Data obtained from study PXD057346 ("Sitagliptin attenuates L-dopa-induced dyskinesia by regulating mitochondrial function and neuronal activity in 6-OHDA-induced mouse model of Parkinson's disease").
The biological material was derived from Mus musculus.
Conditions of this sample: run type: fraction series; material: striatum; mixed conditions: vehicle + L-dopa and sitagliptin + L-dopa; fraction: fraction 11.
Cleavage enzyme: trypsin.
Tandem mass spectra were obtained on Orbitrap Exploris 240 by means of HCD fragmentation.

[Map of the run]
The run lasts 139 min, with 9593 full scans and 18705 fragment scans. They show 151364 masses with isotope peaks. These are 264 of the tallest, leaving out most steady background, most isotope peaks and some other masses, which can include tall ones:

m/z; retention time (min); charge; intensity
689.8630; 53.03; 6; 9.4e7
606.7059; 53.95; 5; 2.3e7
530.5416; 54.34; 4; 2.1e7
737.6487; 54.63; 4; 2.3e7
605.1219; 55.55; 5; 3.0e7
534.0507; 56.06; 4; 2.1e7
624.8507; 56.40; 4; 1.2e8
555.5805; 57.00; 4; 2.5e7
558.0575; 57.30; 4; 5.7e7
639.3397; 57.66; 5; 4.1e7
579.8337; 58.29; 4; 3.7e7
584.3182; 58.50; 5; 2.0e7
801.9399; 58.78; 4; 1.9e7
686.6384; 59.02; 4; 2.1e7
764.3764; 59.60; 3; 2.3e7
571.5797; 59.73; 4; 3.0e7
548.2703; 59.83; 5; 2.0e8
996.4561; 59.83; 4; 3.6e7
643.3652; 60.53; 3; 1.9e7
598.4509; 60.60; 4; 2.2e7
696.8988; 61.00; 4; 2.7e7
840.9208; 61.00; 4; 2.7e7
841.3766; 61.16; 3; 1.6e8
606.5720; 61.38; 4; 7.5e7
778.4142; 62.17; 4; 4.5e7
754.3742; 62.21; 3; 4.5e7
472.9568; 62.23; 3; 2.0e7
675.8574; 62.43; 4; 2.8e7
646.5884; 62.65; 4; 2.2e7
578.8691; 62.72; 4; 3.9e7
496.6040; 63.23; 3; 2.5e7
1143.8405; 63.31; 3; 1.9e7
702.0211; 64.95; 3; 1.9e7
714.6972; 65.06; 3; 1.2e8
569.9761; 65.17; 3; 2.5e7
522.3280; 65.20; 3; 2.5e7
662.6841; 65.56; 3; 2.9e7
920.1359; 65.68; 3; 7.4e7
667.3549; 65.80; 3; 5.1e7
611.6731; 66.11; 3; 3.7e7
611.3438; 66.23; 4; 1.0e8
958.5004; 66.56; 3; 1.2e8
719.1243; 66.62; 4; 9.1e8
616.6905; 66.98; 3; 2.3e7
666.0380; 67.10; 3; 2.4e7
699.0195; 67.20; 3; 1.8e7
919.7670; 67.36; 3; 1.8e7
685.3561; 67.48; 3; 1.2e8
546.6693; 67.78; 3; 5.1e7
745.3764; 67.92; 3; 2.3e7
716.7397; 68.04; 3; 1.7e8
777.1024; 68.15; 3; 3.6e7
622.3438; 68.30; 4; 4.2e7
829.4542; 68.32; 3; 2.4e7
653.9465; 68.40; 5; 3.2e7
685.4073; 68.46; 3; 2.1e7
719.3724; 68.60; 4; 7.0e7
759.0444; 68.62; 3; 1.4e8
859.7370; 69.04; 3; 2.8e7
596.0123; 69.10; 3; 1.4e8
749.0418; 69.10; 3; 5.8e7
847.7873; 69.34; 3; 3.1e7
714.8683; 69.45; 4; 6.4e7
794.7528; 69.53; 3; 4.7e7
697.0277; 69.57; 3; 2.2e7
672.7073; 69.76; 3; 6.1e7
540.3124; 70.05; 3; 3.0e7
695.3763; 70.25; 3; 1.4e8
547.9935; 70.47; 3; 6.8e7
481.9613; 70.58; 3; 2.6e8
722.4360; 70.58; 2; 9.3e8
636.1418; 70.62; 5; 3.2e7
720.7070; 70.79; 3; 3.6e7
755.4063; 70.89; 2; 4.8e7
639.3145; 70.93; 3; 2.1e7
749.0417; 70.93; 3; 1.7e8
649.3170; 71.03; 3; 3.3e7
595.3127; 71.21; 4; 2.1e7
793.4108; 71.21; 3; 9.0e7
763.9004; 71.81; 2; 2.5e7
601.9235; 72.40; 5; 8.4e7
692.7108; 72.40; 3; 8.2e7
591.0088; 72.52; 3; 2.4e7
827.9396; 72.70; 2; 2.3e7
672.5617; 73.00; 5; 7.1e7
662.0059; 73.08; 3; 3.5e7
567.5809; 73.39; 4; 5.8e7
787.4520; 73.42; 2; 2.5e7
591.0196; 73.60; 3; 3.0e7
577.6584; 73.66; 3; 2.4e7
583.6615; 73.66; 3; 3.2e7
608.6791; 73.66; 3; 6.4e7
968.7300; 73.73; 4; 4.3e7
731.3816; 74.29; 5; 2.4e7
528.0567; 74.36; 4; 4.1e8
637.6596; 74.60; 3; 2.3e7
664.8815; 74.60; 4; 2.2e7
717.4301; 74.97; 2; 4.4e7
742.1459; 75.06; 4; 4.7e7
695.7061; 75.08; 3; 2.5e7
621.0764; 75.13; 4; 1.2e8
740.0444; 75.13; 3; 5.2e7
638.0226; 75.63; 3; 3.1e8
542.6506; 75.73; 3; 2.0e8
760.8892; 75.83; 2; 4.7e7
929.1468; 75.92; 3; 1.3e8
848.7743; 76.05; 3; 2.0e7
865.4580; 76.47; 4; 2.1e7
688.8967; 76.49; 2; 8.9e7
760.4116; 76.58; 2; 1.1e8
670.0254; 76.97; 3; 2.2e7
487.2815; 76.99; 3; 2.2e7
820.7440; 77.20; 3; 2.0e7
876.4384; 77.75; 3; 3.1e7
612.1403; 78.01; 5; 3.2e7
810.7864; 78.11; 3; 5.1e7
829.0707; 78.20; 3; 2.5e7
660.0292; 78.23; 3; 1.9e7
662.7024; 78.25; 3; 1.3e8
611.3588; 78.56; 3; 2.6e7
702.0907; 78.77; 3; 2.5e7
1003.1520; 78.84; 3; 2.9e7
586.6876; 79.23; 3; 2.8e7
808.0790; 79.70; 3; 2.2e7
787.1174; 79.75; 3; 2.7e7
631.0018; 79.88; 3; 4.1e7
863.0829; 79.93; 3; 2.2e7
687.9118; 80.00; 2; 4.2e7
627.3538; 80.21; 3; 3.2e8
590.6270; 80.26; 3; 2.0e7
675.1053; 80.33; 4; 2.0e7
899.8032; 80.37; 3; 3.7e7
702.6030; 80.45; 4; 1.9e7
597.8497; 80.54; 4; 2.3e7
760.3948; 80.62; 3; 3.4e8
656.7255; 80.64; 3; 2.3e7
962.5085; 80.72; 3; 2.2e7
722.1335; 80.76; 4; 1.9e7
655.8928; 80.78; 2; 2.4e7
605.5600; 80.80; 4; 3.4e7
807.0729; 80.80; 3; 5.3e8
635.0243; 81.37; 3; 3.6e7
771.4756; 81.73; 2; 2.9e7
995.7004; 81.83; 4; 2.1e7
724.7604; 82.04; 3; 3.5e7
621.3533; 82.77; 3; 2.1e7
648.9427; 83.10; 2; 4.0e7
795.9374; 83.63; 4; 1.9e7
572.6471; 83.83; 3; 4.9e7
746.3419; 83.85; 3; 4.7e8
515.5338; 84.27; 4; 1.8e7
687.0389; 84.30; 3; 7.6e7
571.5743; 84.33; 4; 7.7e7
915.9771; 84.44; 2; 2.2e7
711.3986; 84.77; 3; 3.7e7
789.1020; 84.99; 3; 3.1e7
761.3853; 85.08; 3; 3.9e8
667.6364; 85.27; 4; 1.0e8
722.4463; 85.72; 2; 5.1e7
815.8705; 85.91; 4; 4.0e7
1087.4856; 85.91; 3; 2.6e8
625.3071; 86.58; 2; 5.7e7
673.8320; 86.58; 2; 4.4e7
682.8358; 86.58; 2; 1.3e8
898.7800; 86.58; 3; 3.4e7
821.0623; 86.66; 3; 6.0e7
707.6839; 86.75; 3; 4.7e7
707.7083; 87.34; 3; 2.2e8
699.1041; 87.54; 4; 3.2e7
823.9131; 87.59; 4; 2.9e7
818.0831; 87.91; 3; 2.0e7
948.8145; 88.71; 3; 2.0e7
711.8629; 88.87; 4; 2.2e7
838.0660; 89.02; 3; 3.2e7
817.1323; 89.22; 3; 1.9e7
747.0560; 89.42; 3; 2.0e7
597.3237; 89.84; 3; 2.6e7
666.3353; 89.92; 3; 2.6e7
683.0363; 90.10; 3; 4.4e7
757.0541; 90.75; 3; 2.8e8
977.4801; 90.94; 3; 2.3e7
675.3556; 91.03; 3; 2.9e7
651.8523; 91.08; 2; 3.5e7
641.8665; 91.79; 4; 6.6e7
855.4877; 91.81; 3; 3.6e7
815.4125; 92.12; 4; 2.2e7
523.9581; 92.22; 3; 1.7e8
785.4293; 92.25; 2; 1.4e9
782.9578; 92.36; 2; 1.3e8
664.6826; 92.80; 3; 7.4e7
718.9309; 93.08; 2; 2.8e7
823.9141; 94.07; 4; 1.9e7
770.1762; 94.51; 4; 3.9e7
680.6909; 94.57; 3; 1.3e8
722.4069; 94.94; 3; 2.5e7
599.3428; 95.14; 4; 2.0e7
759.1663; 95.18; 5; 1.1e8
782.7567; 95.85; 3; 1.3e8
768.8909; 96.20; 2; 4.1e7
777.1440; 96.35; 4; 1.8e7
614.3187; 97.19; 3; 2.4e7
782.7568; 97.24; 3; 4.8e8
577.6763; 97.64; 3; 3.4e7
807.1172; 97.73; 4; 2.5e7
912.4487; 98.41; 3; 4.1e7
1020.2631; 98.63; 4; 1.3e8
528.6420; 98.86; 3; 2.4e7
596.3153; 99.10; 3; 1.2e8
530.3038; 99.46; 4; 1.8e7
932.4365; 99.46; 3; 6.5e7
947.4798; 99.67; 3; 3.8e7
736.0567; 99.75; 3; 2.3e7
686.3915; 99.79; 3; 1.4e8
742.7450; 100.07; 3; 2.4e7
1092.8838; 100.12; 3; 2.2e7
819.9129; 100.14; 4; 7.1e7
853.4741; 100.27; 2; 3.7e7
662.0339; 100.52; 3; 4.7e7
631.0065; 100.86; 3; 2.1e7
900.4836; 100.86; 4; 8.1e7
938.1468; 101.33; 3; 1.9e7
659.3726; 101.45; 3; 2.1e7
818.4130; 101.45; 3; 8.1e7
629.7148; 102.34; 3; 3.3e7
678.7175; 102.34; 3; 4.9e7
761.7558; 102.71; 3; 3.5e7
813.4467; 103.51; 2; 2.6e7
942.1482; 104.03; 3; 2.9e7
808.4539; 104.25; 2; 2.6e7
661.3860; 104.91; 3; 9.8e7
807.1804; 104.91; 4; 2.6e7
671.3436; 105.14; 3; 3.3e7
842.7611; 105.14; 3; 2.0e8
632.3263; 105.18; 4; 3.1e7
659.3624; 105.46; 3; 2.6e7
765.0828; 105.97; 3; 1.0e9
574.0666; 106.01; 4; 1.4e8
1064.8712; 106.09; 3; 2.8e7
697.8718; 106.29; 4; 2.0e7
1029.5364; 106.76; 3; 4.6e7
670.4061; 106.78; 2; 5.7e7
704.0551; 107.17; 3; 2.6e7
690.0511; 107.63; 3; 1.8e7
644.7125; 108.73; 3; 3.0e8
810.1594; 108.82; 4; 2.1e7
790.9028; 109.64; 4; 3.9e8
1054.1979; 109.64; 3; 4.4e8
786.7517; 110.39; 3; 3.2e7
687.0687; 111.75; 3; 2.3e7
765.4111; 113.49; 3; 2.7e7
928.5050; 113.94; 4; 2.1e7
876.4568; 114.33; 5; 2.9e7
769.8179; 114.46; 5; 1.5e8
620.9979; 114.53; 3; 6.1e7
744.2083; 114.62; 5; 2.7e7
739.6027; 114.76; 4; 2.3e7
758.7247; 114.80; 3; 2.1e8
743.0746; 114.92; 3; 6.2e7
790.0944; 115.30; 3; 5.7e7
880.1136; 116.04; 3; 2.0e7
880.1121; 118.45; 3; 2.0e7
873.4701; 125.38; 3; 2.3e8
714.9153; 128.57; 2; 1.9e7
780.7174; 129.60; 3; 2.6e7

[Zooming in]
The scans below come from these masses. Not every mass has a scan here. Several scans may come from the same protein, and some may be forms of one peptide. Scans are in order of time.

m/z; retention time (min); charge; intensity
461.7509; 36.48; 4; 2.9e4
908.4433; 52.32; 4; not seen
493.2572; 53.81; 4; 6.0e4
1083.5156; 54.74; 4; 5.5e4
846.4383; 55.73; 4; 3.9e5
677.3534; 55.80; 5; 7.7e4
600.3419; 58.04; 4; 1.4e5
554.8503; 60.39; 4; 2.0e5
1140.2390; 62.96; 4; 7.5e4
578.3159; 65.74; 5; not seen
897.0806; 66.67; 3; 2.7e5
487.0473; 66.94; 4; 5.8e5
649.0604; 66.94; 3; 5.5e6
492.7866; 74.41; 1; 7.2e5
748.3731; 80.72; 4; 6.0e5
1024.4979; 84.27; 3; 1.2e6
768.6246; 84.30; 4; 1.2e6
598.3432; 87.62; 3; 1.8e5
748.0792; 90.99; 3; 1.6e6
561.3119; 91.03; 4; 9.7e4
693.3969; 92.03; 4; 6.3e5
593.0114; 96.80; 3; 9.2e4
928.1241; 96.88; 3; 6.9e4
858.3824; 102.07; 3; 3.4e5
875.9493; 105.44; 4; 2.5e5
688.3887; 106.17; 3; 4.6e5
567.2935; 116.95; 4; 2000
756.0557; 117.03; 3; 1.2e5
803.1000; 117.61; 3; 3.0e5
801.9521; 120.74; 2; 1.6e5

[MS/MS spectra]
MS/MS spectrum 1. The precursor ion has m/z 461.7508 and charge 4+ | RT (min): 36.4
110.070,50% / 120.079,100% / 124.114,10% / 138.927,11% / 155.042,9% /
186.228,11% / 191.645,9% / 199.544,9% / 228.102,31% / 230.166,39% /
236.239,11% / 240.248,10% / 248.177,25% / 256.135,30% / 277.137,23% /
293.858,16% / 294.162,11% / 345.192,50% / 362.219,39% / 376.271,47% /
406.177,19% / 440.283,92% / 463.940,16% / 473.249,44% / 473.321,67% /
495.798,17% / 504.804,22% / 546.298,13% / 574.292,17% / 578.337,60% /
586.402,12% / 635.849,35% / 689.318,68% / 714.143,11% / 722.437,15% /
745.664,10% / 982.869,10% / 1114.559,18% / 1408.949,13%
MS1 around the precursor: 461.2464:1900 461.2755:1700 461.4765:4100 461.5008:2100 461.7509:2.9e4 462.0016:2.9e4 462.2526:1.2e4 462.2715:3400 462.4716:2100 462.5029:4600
Fragment matches:
376.271 y1 +K[TMT6plex]
473.321 y2 +P
586.402 y3 +I
440.283 y5 2+ +HR
293.858 y5 3+
504.804 y6 2+ +E
578.337 y7 2+ +F
635.849 y8 2+ +D
345.192 b1 +[TMT6plex]-D
473.249 b2 +Q
574.292 b3 +T
689.318 b4 +D
495.798 y6-H2O 2+
546.298 a3
294.162 internal-HR
110.070 imm(H)
120.079 imm(F)
230.166 cleaved tag
Top hit: [TMT6plex]-DQTDFEHRIPK[TMT6plex]
Estimated confidence: 0.99
Not ruled out: none

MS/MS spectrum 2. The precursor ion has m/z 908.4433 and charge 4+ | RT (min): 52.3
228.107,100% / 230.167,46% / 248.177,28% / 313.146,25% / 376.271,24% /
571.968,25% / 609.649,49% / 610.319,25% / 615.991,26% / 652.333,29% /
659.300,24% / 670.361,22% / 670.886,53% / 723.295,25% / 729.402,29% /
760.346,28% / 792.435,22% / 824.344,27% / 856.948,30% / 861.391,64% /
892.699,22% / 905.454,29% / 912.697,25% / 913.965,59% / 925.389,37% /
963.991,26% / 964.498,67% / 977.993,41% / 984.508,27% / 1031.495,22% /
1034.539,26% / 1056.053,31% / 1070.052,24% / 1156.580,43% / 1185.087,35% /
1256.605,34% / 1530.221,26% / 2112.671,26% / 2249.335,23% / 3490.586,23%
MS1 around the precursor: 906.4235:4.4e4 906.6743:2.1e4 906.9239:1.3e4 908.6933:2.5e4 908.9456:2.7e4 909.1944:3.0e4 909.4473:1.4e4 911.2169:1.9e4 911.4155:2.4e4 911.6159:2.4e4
Fragment matches:
723.295 y7
824.344 y8 +T
925.389 y9 +T
670.886 b10 2+
792.435 b12 2+ +EN
856.948 b13 2+ +E
913.965 b14 2+ +N
609.649 b14 3+
977.993 b15 2+ +Q
652.333 b15 3+
1034.539 b16 2+ +L
1070.052 b17 2+ +A
659.300 y7-CH4SO
760.346 y8-CH4SO
861.391 y9-CH4SO
1031.495 y11-CH4SO
1256.605 y14-CH4SO
905.454 b14-NH3 2+
230.167 cleaved tag
Top hit: [TMT6plex]-RVTRLPSVSDENENQLAGDGPAGLTTSEGAM[Oxidation]GR
Estimated confidence: 0.90
Not ruled out: none

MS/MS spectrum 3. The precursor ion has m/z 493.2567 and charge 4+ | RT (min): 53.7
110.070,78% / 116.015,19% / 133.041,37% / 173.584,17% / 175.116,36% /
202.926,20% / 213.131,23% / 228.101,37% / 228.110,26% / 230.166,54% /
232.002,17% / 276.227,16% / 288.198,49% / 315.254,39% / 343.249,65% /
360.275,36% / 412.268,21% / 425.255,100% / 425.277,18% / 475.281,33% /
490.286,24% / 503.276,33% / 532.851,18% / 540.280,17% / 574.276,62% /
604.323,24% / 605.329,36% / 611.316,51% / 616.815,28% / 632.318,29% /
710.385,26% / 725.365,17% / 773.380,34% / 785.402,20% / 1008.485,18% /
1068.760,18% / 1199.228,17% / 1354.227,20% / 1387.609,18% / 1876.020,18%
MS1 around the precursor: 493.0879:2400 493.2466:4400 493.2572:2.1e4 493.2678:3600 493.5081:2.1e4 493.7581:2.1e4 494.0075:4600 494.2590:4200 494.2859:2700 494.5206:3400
Fragment matches:
175.116 y1 +R
288.198 y2 +I
425.255 y3 +H
213.131 y3 2+
540.280 y4 +N[Deamidated]
611.316 y5 +A
710.385 y6 +V
490.286 y8 2+ +RI
605.329 y10 2+ +TE
343.249 b1 +[TMT6plex]-L
503.276 b2 +C[Carbamidomethyl]
632.318 b3 +E
574.276 b7 2+
773.380 b11 2+
725.365 y12-H2O 2+
315.254 a1
475.281 a2
604.323 a3
110.070 imm(H)
133.041 imm(C(cam))
230.166 cleaved tag
Top hit: [TMT6plex]-LC[Carbamidomethyl]EETERIVAN[Deamidated]HIR
Estimated confidence: 0.99
Not ruled out: none

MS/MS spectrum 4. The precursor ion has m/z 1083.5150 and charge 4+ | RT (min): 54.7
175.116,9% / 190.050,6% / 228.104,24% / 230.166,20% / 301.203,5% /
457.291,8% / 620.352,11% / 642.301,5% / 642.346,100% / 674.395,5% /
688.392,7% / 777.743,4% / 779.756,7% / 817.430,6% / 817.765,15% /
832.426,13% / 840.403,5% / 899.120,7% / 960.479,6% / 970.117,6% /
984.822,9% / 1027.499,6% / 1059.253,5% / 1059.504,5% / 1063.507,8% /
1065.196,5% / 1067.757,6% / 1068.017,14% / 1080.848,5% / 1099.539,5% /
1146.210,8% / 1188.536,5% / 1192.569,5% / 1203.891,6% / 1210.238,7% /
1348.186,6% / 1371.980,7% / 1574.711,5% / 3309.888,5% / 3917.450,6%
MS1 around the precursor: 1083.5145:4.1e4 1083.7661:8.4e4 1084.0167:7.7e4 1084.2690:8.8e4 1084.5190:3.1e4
Fragment matches:
175.116 y1 +R
642.346 y5
301.203 b1 +[TMT6plex]-A
457.291 b3 +GV
620.352 b4 +Y
832.426 b6 +PD
688.392 b9 2+ +K[TMT6plex]SV
817.430 b17 3+
960.479 b21 3+
840.403 y7-CH4SO
230.166 cleaved tag
817.765 b17 3+ M+1
Top hit: [TMT6plex]-AGVYPDK[TMT6plex]SVGSNK[TMT6plex]TENDEN[Deamidated]GQAENFSM[Oxidation]DPQLER
Estimated confidence: 0.55
Not ruled out: [TMT6plex]-AGVYPDK[TMT6plex]SVGSNK[TMT6plex]TEN[Deamidated]DENGQAENFSM[Oxidation]DPQLER (prob. 0.10); [TMT6plex]-AGVYPDK[TMT6plex]SVGSN[Deamidated]K[TMT6plex]TENDENGQAENFSM[Oxidation]DPQLER (prob. 0.05); [TMT6plex]-AGVYPDK[TMT6plex]SVGSNK[TMT6plex]TENDENGQAEN[Deamidated]FSM[Oxidation]DPQLER (prob. 0.05)

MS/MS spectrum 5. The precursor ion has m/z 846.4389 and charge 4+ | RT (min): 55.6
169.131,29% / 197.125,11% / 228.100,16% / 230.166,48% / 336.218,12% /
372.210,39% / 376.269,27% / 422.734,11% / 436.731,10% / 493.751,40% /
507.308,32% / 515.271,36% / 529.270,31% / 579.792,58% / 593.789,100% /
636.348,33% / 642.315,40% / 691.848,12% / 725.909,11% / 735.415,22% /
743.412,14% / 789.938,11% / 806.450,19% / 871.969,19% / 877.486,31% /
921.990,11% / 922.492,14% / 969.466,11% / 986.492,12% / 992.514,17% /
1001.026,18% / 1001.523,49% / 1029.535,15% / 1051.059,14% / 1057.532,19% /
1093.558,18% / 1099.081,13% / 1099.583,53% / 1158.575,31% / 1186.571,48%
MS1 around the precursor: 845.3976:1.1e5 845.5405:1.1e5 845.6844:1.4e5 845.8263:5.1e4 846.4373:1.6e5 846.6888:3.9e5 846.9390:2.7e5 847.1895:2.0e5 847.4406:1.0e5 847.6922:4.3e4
Fragment matches:
376.269 y1 +K[TMT6plex]
507.308 y2 +M
636.348 y3 +E
735.415 y4 +V
806.450 y5 +A
877.486 y6 +A
992.514 y7 +D
1093.558 y8 +T
725.909 y9 2+ +K[TMT6plex]
789.938 y10 2+ +Q
921.990 y12 2+ +TY
1001.026 y14 2+ +GT
1099.081 y16 2+ +PV
743.412 b4
372.210 b4 2+
436.731 b5 2+ +E
986.492 b6 +N
493.751 b6 2+
1057.532 b7 +A
529.270 b7 2+
1186.571 b8 +E
593.789 b8 2+
642.315 b9 2+ +P
691.848 b10 2+ +V
969.466 b6-NH3
1029.535 a7
1158.575 a8
169.131 internal-PV-CO
197.125 internal-PV
230.166 cleaved tag
922.492 y12 2+ M+1
Top hit: [TMT6plex]-LREDENAEPVGTTYQK[TMT6plex]TDAAVEMK[TMT6plex]
Estimated confidence: 0.99
Not ruled out: none

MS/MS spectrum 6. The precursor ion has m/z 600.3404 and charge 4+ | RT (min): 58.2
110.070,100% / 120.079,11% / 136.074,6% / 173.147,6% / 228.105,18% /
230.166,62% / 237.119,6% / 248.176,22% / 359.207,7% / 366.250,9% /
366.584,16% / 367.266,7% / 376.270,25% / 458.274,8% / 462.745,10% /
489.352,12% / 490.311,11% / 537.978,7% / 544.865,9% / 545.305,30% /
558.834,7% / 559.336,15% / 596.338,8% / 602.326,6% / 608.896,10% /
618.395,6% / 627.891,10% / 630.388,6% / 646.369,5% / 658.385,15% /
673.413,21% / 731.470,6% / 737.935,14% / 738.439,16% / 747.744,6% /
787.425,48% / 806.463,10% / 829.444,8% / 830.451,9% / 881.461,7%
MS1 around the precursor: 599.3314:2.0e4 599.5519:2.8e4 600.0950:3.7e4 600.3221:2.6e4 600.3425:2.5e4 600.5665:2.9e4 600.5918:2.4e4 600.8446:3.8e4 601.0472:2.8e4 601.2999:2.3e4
Fragment matches:
376.270 y1 +K[TMT6plex]
489.352 y2 +L
618.395 y3 +E
731.470 y4 +L
544.865 y5 2+ +K[TMT6plex]
608.896 y6 2+ +Q
673.413 y7 2+ +E
737.935 y8 2+ +E
806.463 y9 2+ +H
537.978 y9 3+
359.207 b1 +[TMT6plex]-E
458.274 b2 +V
545.305 b3 +S
658.385 b4 +L
787.425 b5 +E
462.745 b6 2+ +H
630.388 a4
110.070 imm(H)
230.166 cleaved tag
738.439 y8 2+ M+1
Top hit: [TMT6plex]-EVSLEHEEQK[TMT6plex]LELK[TMT6plex]
Estimated confidence: 0.99
Not ruled out: none

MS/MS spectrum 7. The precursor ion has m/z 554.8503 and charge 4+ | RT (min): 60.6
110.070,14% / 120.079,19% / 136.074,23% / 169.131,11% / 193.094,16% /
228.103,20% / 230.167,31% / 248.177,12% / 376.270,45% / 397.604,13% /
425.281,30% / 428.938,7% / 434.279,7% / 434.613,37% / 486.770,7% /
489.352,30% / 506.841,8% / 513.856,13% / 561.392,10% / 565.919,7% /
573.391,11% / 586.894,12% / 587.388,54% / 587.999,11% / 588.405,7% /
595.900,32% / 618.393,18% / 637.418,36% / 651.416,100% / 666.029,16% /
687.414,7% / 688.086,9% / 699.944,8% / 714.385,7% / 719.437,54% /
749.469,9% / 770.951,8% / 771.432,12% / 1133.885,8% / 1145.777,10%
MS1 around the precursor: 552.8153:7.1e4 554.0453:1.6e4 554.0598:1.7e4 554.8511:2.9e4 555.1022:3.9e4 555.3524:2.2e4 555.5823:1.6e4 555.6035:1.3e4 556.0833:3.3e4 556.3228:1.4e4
Fragment matches:
376.270 y1 +K[TMT6plex]
489.352 y2 +L
618.393 y3 +E
719.437 y4 +T
513.856 b5 2+
587.388 b6 2+ +F
651.416 b7 2+ +Q
434.613 b7 3+
699.944 b8 2+ +P
749.469 b9 2+ +V
120.079 imm(F)
230.167 cleaved tag
Top hit: [TMT6plex]-K[TMT6plex]RALVFQPVTELK[TMT6plex]
Estimated confidence: 0.99
Not ruled out: none

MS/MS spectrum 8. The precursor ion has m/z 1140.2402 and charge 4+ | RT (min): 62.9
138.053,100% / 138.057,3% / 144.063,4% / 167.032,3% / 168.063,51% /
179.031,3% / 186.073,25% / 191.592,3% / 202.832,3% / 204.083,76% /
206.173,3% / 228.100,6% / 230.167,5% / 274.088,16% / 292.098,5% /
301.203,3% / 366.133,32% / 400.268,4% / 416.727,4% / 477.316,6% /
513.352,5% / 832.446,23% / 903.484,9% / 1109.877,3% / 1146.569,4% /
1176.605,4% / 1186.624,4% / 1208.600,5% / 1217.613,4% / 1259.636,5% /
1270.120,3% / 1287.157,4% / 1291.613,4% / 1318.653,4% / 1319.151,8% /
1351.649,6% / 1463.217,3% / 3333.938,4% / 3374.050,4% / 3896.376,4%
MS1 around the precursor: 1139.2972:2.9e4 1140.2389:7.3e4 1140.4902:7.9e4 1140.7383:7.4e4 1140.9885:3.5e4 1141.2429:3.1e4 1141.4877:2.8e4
Fragment matches: none
Top hit: not identified

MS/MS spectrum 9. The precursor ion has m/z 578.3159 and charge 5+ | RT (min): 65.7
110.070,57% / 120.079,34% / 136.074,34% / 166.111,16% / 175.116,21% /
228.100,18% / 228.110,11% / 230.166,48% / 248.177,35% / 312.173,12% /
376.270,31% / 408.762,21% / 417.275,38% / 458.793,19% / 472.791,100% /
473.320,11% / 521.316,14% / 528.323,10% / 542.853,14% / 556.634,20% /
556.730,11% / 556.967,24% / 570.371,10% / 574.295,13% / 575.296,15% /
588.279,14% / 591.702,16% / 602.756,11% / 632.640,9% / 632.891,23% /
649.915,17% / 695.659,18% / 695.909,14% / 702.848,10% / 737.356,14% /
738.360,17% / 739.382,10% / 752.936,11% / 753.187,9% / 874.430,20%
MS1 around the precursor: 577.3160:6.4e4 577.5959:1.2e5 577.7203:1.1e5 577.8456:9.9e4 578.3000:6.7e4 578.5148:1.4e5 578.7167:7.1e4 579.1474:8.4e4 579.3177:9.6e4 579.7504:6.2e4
Fragment matches:
175.116 y1 +R
312.173 y2 +H
588.279 y4 +FE
702.848 y9 2+
874.430 y12 2+ +TEL
408.762 b5 2+
472.791 b6 2+ +Q
521.316 b7 2+ +P
110.070 imm(H)
120.079 imm(F)
230.166 cleaved tag
Top hit: [TMT6plex]-RALVFQPVTELK[TMT6plex]DQTDFEHR
Estimated confidence: 0.90
Not ruled out: none

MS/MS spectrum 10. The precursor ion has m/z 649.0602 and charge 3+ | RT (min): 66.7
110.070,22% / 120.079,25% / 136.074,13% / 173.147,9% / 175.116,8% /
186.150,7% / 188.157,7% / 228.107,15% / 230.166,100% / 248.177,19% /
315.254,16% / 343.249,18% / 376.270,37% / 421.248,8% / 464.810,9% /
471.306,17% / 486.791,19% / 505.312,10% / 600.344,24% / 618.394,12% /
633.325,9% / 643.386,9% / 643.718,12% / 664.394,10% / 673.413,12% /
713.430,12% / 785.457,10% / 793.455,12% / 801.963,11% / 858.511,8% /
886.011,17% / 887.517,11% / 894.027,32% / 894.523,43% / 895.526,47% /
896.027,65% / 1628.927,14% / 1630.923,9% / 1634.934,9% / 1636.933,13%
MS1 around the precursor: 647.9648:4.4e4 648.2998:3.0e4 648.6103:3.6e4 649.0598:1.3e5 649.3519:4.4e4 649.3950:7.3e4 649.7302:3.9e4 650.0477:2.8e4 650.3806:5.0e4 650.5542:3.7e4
Fragment matches:
376.270 y1 +K[TMT6plex]
505.312 y2 +E
618.394 y3 +L
673.413 y7 2+
801.963 y9 2+ +QE
343.249 b1 +[TMT6plex]-I
471.306 b2 +Q
600.344 b3 +E
713.430 b4 +L
664.394 b7 2+ +QEK[TMT6plex]
785.457 b9 2+ +LE
793.455 y9-NH3 2+
315.254 a1
643.386 parent-NH3 3+
230.166 cleaved tag
643.718 parent-NH3 3+ M+1
Top hit: [TMT6plex]-IQELQEK[TMT6plex]LEK[TMT6plex]
Estimated confidence: 0.99
Not ruled out: none

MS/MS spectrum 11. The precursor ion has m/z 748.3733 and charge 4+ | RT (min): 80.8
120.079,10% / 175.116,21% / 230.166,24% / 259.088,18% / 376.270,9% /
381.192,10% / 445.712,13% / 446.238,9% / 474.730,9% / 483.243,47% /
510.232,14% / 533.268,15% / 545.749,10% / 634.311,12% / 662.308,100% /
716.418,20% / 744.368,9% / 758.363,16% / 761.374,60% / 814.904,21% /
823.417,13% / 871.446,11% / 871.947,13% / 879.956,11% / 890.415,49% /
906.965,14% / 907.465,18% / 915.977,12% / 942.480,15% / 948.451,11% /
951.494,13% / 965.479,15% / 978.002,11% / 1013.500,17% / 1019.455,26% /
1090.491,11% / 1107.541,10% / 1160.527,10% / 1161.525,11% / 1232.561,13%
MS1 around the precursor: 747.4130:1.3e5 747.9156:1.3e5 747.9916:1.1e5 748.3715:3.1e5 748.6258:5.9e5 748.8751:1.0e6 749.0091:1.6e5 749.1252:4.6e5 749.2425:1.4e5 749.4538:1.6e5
Fragment matches:
175.116 y1 +R
965.479 y7
483.243 y7 2+
823.417 y13 2+
879.956 y14 2+ +I
446.238 b2 +[TMT6plex]-SE
533.268 b3 +S
662.308 b4 +E
761.374 b5 +V
890.415 b6 +E
1019.455 b7 +E
1090.491 b8 +A
1161.525 b9 +A
1232.561 b10 +A
907.465 b15 2+
1013.500 b17 2+ +PD
948.451 y7-NH3
474.730 y7-NH3 2+
1160.527 y9-NH3
758.363 y12-NH3 2+
814.904 y13-NH3 2+
871.446 y14-NH3 2+
906.965 y15-NH3 2+
942.480 y16-NH3 2+
978.002 y17-NH3 2+
634.311 a4
259.088 internal-EE
120.079 imm(F)
230.166 cleaved tag
871.947 y14-NH3 2+ M+1
Top hit: [TMT6plex]-SESEVEEAAAIIAQRPDNPREFFR
Estimated confidence: 0.99
Not ruled out: none

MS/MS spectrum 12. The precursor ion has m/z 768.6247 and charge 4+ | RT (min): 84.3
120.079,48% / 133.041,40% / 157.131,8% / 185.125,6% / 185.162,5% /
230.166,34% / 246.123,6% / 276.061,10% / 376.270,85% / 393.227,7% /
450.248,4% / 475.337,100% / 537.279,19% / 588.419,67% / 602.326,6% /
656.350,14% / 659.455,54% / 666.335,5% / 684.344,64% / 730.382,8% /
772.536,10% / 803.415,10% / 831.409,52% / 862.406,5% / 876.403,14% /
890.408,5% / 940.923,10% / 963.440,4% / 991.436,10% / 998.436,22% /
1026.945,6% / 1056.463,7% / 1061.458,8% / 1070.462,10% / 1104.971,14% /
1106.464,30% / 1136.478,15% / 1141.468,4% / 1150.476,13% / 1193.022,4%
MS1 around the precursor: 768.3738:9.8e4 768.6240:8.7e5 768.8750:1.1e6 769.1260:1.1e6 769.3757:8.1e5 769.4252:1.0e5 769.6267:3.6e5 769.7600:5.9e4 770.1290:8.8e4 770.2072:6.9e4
Fragment matches:
376.270 y1 +K[TMT6plex]
475.337 y2 +V
588.419 y3 +L
659.455 y4 +A
772.536 y5 +L
393.227 b1 +[TMT6plex]-Y
450.248 b2 +G
537.279 b3 +S
684.344 b4 +F
831.409 b5 +F
991.436 b6 +C[Carbamidomethyl]
1106.464 b7 +D
876.403 b11 2+
940.923 b12 2+ +E
998.436 b13 2+ +D
1026.945 b14 2+ +G
1070.462 b15 2+ +S
1150.476 b16 2+ +C[Carbamidomethyl]
666.335 b4-H2O
1061.458 b15-H2O 2+
1141.468 b16-H2O 2+
656.350 a4
803.415 a5
963.440 a6
157.131 internal-LA-CO
185.125 internal-LA
276.061 internal-C[Carbamidomethyl]D
602.326 internal-K[TMT6plex]ED
120.079 imm(F)
133.041 imm(C(cam))
230.166 cleaved tag
Top hit: [TMT6plex]-YGSFFC[Carbamidomethyl]DC[Carbamidomethyl]GAK[TMT6plex]EDGSC[Carbamidomethyl]LALVK[TMT6plex]
Estimated confidence: 0.99
Not ruled out: none

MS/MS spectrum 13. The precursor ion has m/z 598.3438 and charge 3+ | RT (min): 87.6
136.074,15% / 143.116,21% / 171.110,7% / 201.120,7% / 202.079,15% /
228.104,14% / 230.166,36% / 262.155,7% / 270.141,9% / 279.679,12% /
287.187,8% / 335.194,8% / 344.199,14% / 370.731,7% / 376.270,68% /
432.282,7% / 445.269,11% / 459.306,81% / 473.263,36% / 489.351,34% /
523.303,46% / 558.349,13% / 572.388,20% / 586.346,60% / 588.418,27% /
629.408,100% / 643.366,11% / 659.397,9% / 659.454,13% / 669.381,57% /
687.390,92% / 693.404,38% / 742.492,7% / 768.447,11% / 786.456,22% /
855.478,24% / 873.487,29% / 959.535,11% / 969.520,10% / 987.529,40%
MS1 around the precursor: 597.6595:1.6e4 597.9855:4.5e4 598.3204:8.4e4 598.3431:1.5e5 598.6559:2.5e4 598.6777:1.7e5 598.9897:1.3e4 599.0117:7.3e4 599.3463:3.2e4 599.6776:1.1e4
Fragment matches:
376.270 y1 +K[TMT6plex]
523.303 y2 +M[Oxidation]
262.155 y2 2+
693.404 y4 +GI
287.187 b1 +[TMT6plex]-G
473.263 b2 +W
586.346 b3 +L
687.390 b4 +T
786.456 b5 +V
873.487 b6 +S
987.529 b7 +N
459.306 y2-CH4SO
572.388 y3-CH4SO
629.408 y4-CH4SO
742.492 y5-CH4SO
669.381 b4-H2O
768.447 b5-H2O
855.478 b6-H2O
969.520 b7-H2O
445.269 a2
558.349 a3
659.397 a4
959.535 a7
143.116 internal-IG-CO
171.110 internal-IG
201.120 internal-TV
202.079 internal-SN
230.166 cleaved tag
Top hit: [TMT6plex]-GWLTVSNIGIM[Oxidation]K[TMT6plex]
Estimated confidence: 0.99
Not ruled out: none

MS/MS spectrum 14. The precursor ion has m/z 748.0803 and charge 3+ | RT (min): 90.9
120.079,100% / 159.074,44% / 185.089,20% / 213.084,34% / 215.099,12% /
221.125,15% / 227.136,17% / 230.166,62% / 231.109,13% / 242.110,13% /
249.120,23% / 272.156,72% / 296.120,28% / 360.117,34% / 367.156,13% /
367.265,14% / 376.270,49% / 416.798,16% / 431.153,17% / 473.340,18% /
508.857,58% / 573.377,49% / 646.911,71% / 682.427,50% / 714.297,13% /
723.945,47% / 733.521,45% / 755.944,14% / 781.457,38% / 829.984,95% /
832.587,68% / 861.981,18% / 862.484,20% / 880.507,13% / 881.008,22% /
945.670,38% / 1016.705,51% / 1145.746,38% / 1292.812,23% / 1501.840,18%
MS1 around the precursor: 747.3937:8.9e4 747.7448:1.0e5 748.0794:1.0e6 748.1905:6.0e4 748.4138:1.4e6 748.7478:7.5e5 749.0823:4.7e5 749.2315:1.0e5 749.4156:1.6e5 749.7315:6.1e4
Fragment matches:
376.270 y1 +K[TMT6plex]
733.521 y2 +K[TMT6plex]
367.265 y2 2+
832.587 y3 +V
416.798 y3 2+
945.670 y4 +I
473.340 y4 2+
1016.705 y5 +A
508.857 y5 2+
1145.746 y6 +E
573.377 y6 2+
1292.812 y7 +F
646.911 y7 2+
682.427 y8 2+ +A
755.944 y9 2+ +M[Oxidation]
861.981 y11 2+ +PD
159.074 b2 +TG
272.156 b3 +L
723.945 y9-CH4SO 2+
829.984 y11-CH4SO 2+
185.089 internal-PD-CO
213.084 internal-PD
221.125 internal-FT-CO
231.109 internal-FT-H2O
249.120 internal-FT
360.117 internal-PDM[Oxidation]
431.153 internal-PDM[Oxidation]A
120.079 imm(F)
230.166 cleaved tag
862.484 y11 2+ M+1
Top hit: TGLFTPDM[Oxidation]AFEAIVK[TMT6plex]K[TMT6plex]
Estimated confidence: 0.99
Not ruled out: none

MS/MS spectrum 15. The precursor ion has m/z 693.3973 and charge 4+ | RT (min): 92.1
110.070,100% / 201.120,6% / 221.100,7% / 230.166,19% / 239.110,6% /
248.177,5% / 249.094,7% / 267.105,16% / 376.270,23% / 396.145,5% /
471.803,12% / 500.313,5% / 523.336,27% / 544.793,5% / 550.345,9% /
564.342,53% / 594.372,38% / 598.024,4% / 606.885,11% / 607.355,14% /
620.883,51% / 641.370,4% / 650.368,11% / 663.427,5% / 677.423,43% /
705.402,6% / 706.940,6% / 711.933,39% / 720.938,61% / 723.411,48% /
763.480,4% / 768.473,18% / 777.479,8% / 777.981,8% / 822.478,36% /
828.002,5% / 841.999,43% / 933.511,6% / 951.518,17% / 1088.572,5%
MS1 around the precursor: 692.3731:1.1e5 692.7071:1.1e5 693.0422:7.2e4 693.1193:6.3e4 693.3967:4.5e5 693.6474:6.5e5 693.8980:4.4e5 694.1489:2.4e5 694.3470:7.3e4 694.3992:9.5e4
Fragment matches:
376.270 y1 +K[TMT6plex]
523.336 y2 +F
594.372 y3 +A
723.411 y4 +E
822.478 y5 +V
951.518 y6 +E
1088.572 y7 +H
544.793 y7 2+
471.803 b4 2+
500.313 b5 2+ +G
564.342 b6 2+ +Q
620.883 b7 2+ +L
677.423 b8 2+ +L
720.938 b9 2+ +S
777.479 b10 2+ +I
841.999 b11 2+ +E
607.355 b12 3+ +H
650.368 b13 3+ +E
705.402 y4-H2O
933.511 y6-H2O
711.933 b9-H2O 2+
768.473 b10-H2O 2+
201.120 internal-LS
239.110 internal-EH-CO
249.094 internal-EH-H2O
267.105 internal-EH
396.145 internal-EHE
110.070 imm(H)
230.166 cleaved tag
777.981 b10 2+ M+1
Top hit: [TMT6plex]-NK[TMT6plex]LQGQLLSIEHEVEAFK[TMT6plex]
Estimated confidence: 0.99
Not ruled out: none

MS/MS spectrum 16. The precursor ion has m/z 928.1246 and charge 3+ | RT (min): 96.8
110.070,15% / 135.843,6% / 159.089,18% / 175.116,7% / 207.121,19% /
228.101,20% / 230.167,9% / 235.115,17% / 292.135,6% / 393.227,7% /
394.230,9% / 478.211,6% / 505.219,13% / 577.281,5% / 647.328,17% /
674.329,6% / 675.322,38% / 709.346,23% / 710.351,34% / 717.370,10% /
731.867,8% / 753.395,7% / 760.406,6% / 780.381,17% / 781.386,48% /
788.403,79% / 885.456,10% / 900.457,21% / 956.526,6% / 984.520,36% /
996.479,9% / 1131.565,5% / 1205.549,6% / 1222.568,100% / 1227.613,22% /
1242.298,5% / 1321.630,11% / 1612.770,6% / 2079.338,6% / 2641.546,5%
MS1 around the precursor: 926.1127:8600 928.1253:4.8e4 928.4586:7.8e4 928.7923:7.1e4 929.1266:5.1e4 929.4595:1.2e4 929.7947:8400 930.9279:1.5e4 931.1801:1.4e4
Fragment matches:
175.116 y1 +R
996.479 y9
1222.568 y11 +PE
1321.630 y12 +V
1612.770 y15 +GPH
505.219 b2 +[TMT6plex]-C[Carbamidomethyl]N[Deamidated]
675.322 b4 +GL
788.403 b5 +L
885.456 b6 +P
984.520 b7 +V
1227.613 b9 +WG
1205.549 y11-NH3
647.328 a4
760.406 a5
956.526 a7
207.121 internal-PH-CO
235.115 internal-PH
292.135 internal-GPH
478.211 internal-WGPH
674.329 internal-PVWGPH
110.070 imm(H)
159.089 imm(W)
230.167 cleaved tag
Top hit: [TMT6plex]-C[Carbamidomethyl]N[Deamidated]GLLPVWGPHVPESAFATC[Carbamidomethyl]LAR
Estimated confidence: 0.90
Not ruled out: none

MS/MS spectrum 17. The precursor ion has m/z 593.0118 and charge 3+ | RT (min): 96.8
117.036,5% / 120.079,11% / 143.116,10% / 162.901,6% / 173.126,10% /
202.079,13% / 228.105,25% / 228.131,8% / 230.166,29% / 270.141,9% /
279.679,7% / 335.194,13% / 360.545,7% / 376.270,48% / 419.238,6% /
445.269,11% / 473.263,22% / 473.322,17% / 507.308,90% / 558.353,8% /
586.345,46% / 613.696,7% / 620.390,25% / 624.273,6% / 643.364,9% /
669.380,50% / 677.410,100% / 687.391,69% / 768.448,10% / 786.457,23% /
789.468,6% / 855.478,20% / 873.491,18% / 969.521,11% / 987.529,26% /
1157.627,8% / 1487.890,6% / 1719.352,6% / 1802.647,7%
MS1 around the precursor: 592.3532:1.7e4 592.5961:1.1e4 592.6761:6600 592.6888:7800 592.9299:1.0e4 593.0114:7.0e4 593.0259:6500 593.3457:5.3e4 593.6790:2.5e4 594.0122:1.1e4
Compared with scan 13, the neutral mass is about 16.00 Da lighter. Recurring here: that scan's b2, b3, b4, b5, b6, b7 and y1. Moved by the same mass: scan 13's y2 to 507.308, y4 to 677.410.
Fragment matches:
376.270 y1 +K[TMT6plex]
507.308 y2 +M
620.390 y3 +I
677.410 y4 +G
473.263 b2 +[TMT6plex]-GW
586.345 b3 +L
687.391 b4 +T
786.457 b5 +V
873.491 b6 +S
987.529 b7 +N
1157.627 b9 +IG
669.380 b4-H2O
768.448 b5-H2O
855.478 b6-H2O
969.521 b7-H2O
445.269 a2
558.353 a3
202.079 internal-SN
228.131 internal-NI
230.166 cleaved tag
Top hit: [TMT6plex]-GWLTVSNIGIMK[TMT6plex]
Estimated confidence: 0.99
Not ruled out: none

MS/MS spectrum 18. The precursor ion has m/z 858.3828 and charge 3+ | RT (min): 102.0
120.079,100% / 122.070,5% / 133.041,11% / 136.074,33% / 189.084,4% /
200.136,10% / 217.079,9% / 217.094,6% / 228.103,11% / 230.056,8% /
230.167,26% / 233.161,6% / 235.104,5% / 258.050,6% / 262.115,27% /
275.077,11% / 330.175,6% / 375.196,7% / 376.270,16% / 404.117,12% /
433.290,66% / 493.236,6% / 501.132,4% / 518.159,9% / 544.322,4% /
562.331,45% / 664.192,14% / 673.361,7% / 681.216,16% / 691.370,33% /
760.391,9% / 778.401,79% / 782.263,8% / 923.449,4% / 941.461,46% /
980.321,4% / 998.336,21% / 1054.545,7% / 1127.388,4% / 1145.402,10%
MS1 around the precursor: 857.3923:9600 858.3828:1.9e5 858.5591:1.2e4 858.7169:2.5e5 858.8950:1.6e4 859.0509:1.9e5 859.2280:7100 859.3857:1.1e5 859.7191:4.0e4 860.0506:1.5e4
Fragment matches:
376.270 y1 +K[TMT6plex]
433.290 y2 +G
562.331 y3 +E
691.370 y4 +E
778.401 y5 +S
941.461 y6 +Y
1054.545 y7 +L
275.077 b2 +C[Carbamidomethyl]N
404.117 b3 +E
518.159 b4 +N
681.216 b5 +Y
782.263 b6 +T
998.336 b8 +TD
1145.402 b9 +F
544.322 y3-H2O
673.361 y4-H2O
760.391 y5-H2O
923.449 y6-H2O
258.050 b2-NH3
501.132 b4-NH3
664.192 b5-NH3
980.321 b8-H2O
1127.388 b9-H2O
133.041 a1
189.084 internal-TD-CO
217.079 internal-TD
262.115 internal-FN
375.196 internal-IFN
120.079 imm(F)
136.074 imm(Y)
230.167 cleaved tag
Top hit: C[Carbamidomethyl]NENYTTDFIFNLYSEEGK[TMT6plex]
Estimated confidence: 0.99
Not ruled out: none

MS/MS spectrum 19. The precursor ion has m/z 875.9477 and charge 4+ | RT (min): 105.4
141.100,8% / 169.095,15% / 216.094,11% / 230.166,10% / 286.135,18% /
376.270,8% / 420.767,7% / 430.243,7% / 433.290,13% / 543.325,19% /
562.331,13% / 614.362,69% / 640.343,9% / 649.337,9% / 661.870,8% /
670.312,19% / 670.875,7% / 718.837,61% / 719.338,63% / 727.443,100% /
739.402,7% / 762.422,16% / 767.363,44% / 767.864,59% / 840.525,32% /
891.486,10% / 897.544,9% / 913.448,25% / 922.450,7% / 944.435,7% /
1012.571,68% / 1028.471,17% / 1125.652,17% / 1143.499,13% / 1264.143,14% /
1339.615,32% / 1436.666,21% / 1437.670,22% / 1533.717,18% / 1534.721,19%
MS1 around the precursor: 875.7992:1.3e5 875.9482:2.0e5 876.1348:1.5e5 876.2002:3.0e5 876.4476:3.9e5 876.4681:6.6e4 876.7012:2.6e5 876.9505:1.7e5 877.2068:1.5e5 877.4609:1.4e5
Fragment matches:
640.343 y5
913.448 y7 +SW
1028.471 y8 +D
1143.499 y9 +D
1339.615 y11 +PV
670.312 y11 2+
1436.666 y12 +P
718.837 y12 2+
1533.717 y13 +P
767.363 y13 2+
430.243 b2 +[TMT6plex]-EA
543.325 b3 +L
614.362 b4 +A
727.443 b5 +I
840.525 b6 +I
897.544 b7 +G
1012.571 b8 +D
1125.652 b9 +I
141.100 internal-PA-CO
169.095 internal-PA
216.094 internal-NT
286.135 internal-IGD
230.166 cleaved tag
719.338 y12 2+ M+1
767.864 y13 2+ M+1
1437.670 y12 M+1
1534.721 y13 M+1
Top hit: [TMT6plex]-EALAIIGDINTATVSTPAPPPVDDSWLQHSR
Estimated confidence: 0.99
Not ruled out: none

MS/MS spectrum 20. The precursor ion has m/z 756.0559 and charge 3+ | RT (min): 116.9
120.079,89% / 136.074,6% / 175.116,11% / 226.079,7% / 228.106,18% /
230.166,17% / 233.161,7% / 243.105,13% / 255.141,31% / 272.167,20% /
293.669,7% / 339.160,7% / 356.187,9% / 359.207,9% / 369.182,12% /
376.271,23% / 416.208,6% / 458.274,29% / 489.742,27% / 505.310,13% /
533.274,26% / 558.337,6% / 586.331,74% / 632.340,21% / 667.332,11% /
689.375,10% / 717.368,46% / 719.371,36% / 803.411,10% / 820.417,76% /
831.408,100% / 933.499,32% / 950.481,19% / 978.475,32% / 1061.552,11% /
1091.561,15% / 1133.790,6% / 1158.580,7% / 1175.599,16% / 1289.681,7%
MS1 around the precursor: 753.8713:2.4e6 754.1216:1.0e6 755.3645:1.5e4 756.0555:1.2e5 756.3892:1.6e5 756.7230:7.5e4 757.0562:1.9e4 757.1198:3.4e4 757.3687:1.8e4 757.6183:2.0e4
Fragment matches:
175.116 y1 +R
272.167 y2 +P
533.274 y4 +FN
632.340 y5 +V
719.371 y6 +S
820.417 y7 +T
933.499 y8 +L
1061.552 y9 +Q
1175.599 y10 +N
359.207 b1 +[TMT6plex]-E
458.274 b2 +V
586.331 b3 +Q
717.368 b4 +M
831.408 b5 +N
978.475 b6 +F
1091.561 b7 +L
255.141 y2-NH3
369.182 y3-NH3
1158.580 y10-NH3
558.337 a3
689.375 a4
803.411 a5
950.481 a6
243.105 internal-NQ
356.187 internal-LNQ
120.079 imm(F)
230.166 cleaved tag
Top hit: [TMT6plex]-EVQMNFLNQLTSVFNPR
Estimated confidence: 0.99
Not ruled out: none

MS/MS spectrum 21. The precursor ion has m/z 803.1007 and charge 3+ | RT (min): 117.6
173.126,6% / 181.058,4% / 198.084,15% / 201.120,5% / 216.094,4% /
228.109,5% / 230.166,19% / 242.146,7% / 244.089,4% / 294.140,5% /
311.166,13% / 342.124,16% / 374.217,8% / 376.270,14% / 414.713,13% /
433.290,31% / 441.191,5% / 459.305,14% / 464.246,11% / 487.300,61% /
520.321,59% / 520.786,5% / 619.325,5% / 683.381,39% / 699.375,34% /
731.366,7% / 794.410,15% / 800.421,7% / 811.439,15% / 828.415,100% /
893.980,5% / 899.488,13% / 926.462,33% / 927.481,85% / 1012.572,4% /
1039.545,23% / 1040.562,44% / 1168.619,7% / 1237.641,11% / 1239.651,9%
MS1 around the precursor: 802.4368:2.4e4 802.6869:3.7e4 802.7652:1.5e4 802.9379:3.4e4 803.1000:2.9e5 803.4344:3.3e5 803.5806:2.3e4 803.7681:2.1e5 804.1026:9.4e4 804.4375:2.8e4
Fragment matches:
376.270 y1 +K[TMT6plex]
433.290 y2 +G
520.321 y3 +S
683.381 y4 +Y
811.439 y5 +Q
926.462 y6 +D
1039.545 y7 +L
1239.651 y9 +SI
374.217 b2 +[TMT6plex]-SG
487.300 b3 +I
699.375 b5 +PD
828.415 b6 +E
927.481 b7 +V
1040.562 b8 +L
1168.619 b9 +Q
794.410 y5-NH3
1237.641 b10-H2O
459.305 a3
800.421 a6
899.488 a7
1012.572 a8
173.126 internal-SI-CO
198.084 internal-QS-H2O
201.120 internal-SI
216.094 internal-QS
242.146 internal-LQ
244.089 internal-DQ
342.124 internal-PDE
441.191 internal-PDEV
230.166 cleaved tag
Top hit: [TMT6plex]-SGIPDEVLQSILDQYSGK[TMT6plex]
Estimated confidence: 0.99
Not ruled out: none

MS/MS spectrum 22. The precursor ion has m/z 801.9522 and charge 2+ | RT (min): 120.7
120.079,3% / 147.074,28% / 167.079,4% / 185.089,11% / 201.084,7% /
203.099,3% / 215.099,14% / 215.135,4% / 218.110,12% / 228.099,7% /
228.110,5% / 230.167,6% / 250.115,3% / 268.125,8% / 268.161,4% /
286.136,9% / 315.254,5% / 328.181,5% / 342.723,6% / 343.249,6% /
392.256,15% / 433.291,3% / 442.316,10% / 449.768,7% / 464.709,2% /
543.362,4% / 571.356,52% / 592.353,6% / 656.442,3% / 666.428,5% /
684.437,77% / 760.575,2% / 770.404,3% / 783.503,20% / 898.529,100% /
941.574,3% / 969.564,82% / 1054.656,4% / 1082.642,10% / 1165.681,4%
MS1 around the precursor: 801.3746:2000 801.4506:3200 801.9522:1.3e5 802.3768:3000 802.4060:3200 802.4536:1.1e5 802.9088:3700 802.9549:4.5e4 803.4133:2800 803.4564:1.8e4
Fragment matches:
147.074 y1 +Q
218.110 y2 +A
343.249 b1 +[TMT6plex]-I
442.316 b2 +V
571.356 b3 +E
684.437 b4 +I
783.503 b5 +V
898.529 b6 +D
969.564 b7 +A
1082.642 b8 +I
201.084 y2-NH3
666.428 b4-H2O
1165.681 b9-H2O
315.254 a1
543.362 a3
656.442 a4
941.574 a7
1054.656 a8
185.089 internal-TT-H2O
203.099 internal-TT
215.099 internal-VD
215.135 internal-IT
286.136 internal-VDA
328.181 internal-IVD
230.167 cleaved tag
Top hit: [TMT6plex]-IVEIVDAITTTAQ
Estimated confidence: 0.99
Not ruled out: none

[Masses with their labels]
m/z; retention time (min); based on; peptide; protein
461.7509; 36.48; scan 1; [TMT6plex]-DQTDFEHRIPK[TMT6plex]; Pfkm
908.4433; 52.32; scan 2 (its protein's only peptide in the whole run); [TMT6plex]-RVTRLPSVSDENENQLAGDGPAGLTTSEGAM[Oxidation]GR; Cnst (rests on one peptide)
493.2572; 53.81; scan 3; [TMT6plex]-LC[Carbamidomethyl]EETERIVAN[Deamidated]HIR; Dnm3
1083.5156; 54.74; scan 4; [TMT6plex]-AGVYPDK[TMT6plex]SVGSNK[TMT6plex]TENDEN[Deamidated]GQAENFSM[Oxidation]DPQLER (uncertain); Dnm3, if the peptide is right
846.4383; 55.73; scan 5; [TMT6plex]-LREDENAEPVGTTYQK[TMT6plex]TDAAVEMK[TMT6plex]; Dbn1
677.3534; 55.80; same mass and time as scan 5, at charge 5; [TMT6plex]-LREDENAEPVGTTYQK[TMT6plex]TDAAVEMK[TMT6plex]; Dbn1
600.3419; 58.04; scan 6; [TMT6plex]-EVSLEHEEQK[TMT6plex]LELK[TMT6plex]; Cit
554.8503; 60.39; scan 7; [TMT6plex]-K[TMT6plex]RALVFQPVTELK[TMT6plex]; Pfkm
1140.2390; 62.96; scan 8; unlabelled; -
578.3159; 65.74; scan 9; [TMT6plex]-RALVFQPVTELK[TMT6plex]DQTDFEHR; Pfkm
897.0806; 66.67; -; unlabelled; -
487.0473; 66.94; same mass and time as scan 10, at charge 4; [TMT6plex]-IQELQEK[TMT6plex]LEK[TMT6plex]; Cit
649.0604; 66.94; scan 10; [TMT6plex]-IQELQEK[TMT6plex]LEK[TMT6plex]; Cit
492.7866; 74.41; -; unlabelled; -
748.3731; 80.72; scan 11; [TMT6plex]-SESEVEEAAAIIAQRPDNPREFFR; Dbn1
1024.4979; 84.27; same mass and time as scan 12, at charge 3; [TMT6plex]-YGSFFC[Carbamidomethyl]DC[Carbamidomethyl]GAK[TMT6plex]EDGSC[Carbamidomethyl]LALVK[TMT6plex]; Ubr4
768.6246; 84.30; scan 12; [TMT6plex]-YGSFFC[Carbamidomethyl]DC[Carbamidomethyl]GAK[TMT6plex]EDGSC[Carbamidomethyl]LALVK[TMT6plex]; Ubr4
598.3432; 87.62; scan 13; [TMT6plex]-GWLTVSNIGIM[Oxidation]K[TMT6plex]; Dnm3
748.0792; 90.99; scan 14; TGLFTPDM[Oxidation]AFEAIVK[TMT6plex]K[TMT6plex]; Dnm3
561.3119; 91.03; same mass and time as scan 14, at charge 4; TGLFTPDM[Oxidation]AFEAIVK[TMT6plex]K[TMT6plex]; Dnm3
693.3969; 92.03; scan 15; [TMT6plex]-NK[TMT6plex]LQGQLLSIEHEVEAFK[TMT6plex]; Dnm3
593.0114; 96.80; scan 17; [TMT6plex]-GWLTVSNIGIMK[TMT6plex]; Dnm3
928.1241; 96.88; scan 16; [TMT6plex]-C[Carbamidomethyl]N[Deamidated]GLLPVWGPHVPESAFATC[Carbamidomethyl]LAR; Ubr4
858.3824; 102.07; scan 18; C[Carbamidomethyl]NENYTTDFIFNLYSEEGK[TMT6plex]; Pfkm
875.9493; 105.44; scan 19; [TMT6plex]-EALAIIGDINTATVSTPAPPPVDDSWLQHSR; Dnm3
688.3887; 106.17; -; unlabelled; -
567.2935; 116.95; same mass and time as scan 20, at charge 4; [TMT6plex]-EVQMNFLNQLTSVFNPR; Ubr4
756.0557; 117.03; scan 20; [TMT6plex]-EVQMNFLNQLTSVFNPR; Ubr4
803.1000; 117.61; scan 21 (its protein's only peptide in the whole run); [TMT6plex]-SGIPDEVLQSILDQYSGK[TMT6plex]; Znf281 (rests on one peptide)
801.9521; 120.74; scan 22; [TMT6plex]-IVEIVDAITTTAQ; Pfkm

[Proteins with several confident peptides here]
- Scans 1, 7, 9, 18 and 22: 5 peptides of ATP-dependent 6-phosphofructokinase, muscle type (Pfkm, P47857). These scans cover residues 185-197, 631-649 and 715-738 of its 780 residues.
- Scans 3, 13, 14, 15, 17 and 19: 5 peptides of Dynamin-3 (Dnm3, Q8BZ98). These scans cover residues 298-315, 400-415, 452-465, 520-531 and 731-761 of its 863 residues. Scan 4 may belong here too.
- Scans 5 and 11: 2 peptides of Drebrin (Dbn1, Q9QXS6). These scans cover residues 150-173 and 272-295 of its 706 residues.
- Scans 6 and 10: 2 peptides of Citron Rho-interacting kinase (Cit, P49025). These scans cover residues 637-646 and 901-914 of its 2055 residues.
- Scans 12, 16 and 20: 3 peptides of E3 ubiquitin-protein ligase UBR4 (Ubr4, A2AN08). These scans cover residues 188-204, 1708-1728 and 4913-4935 of its 5180 residues.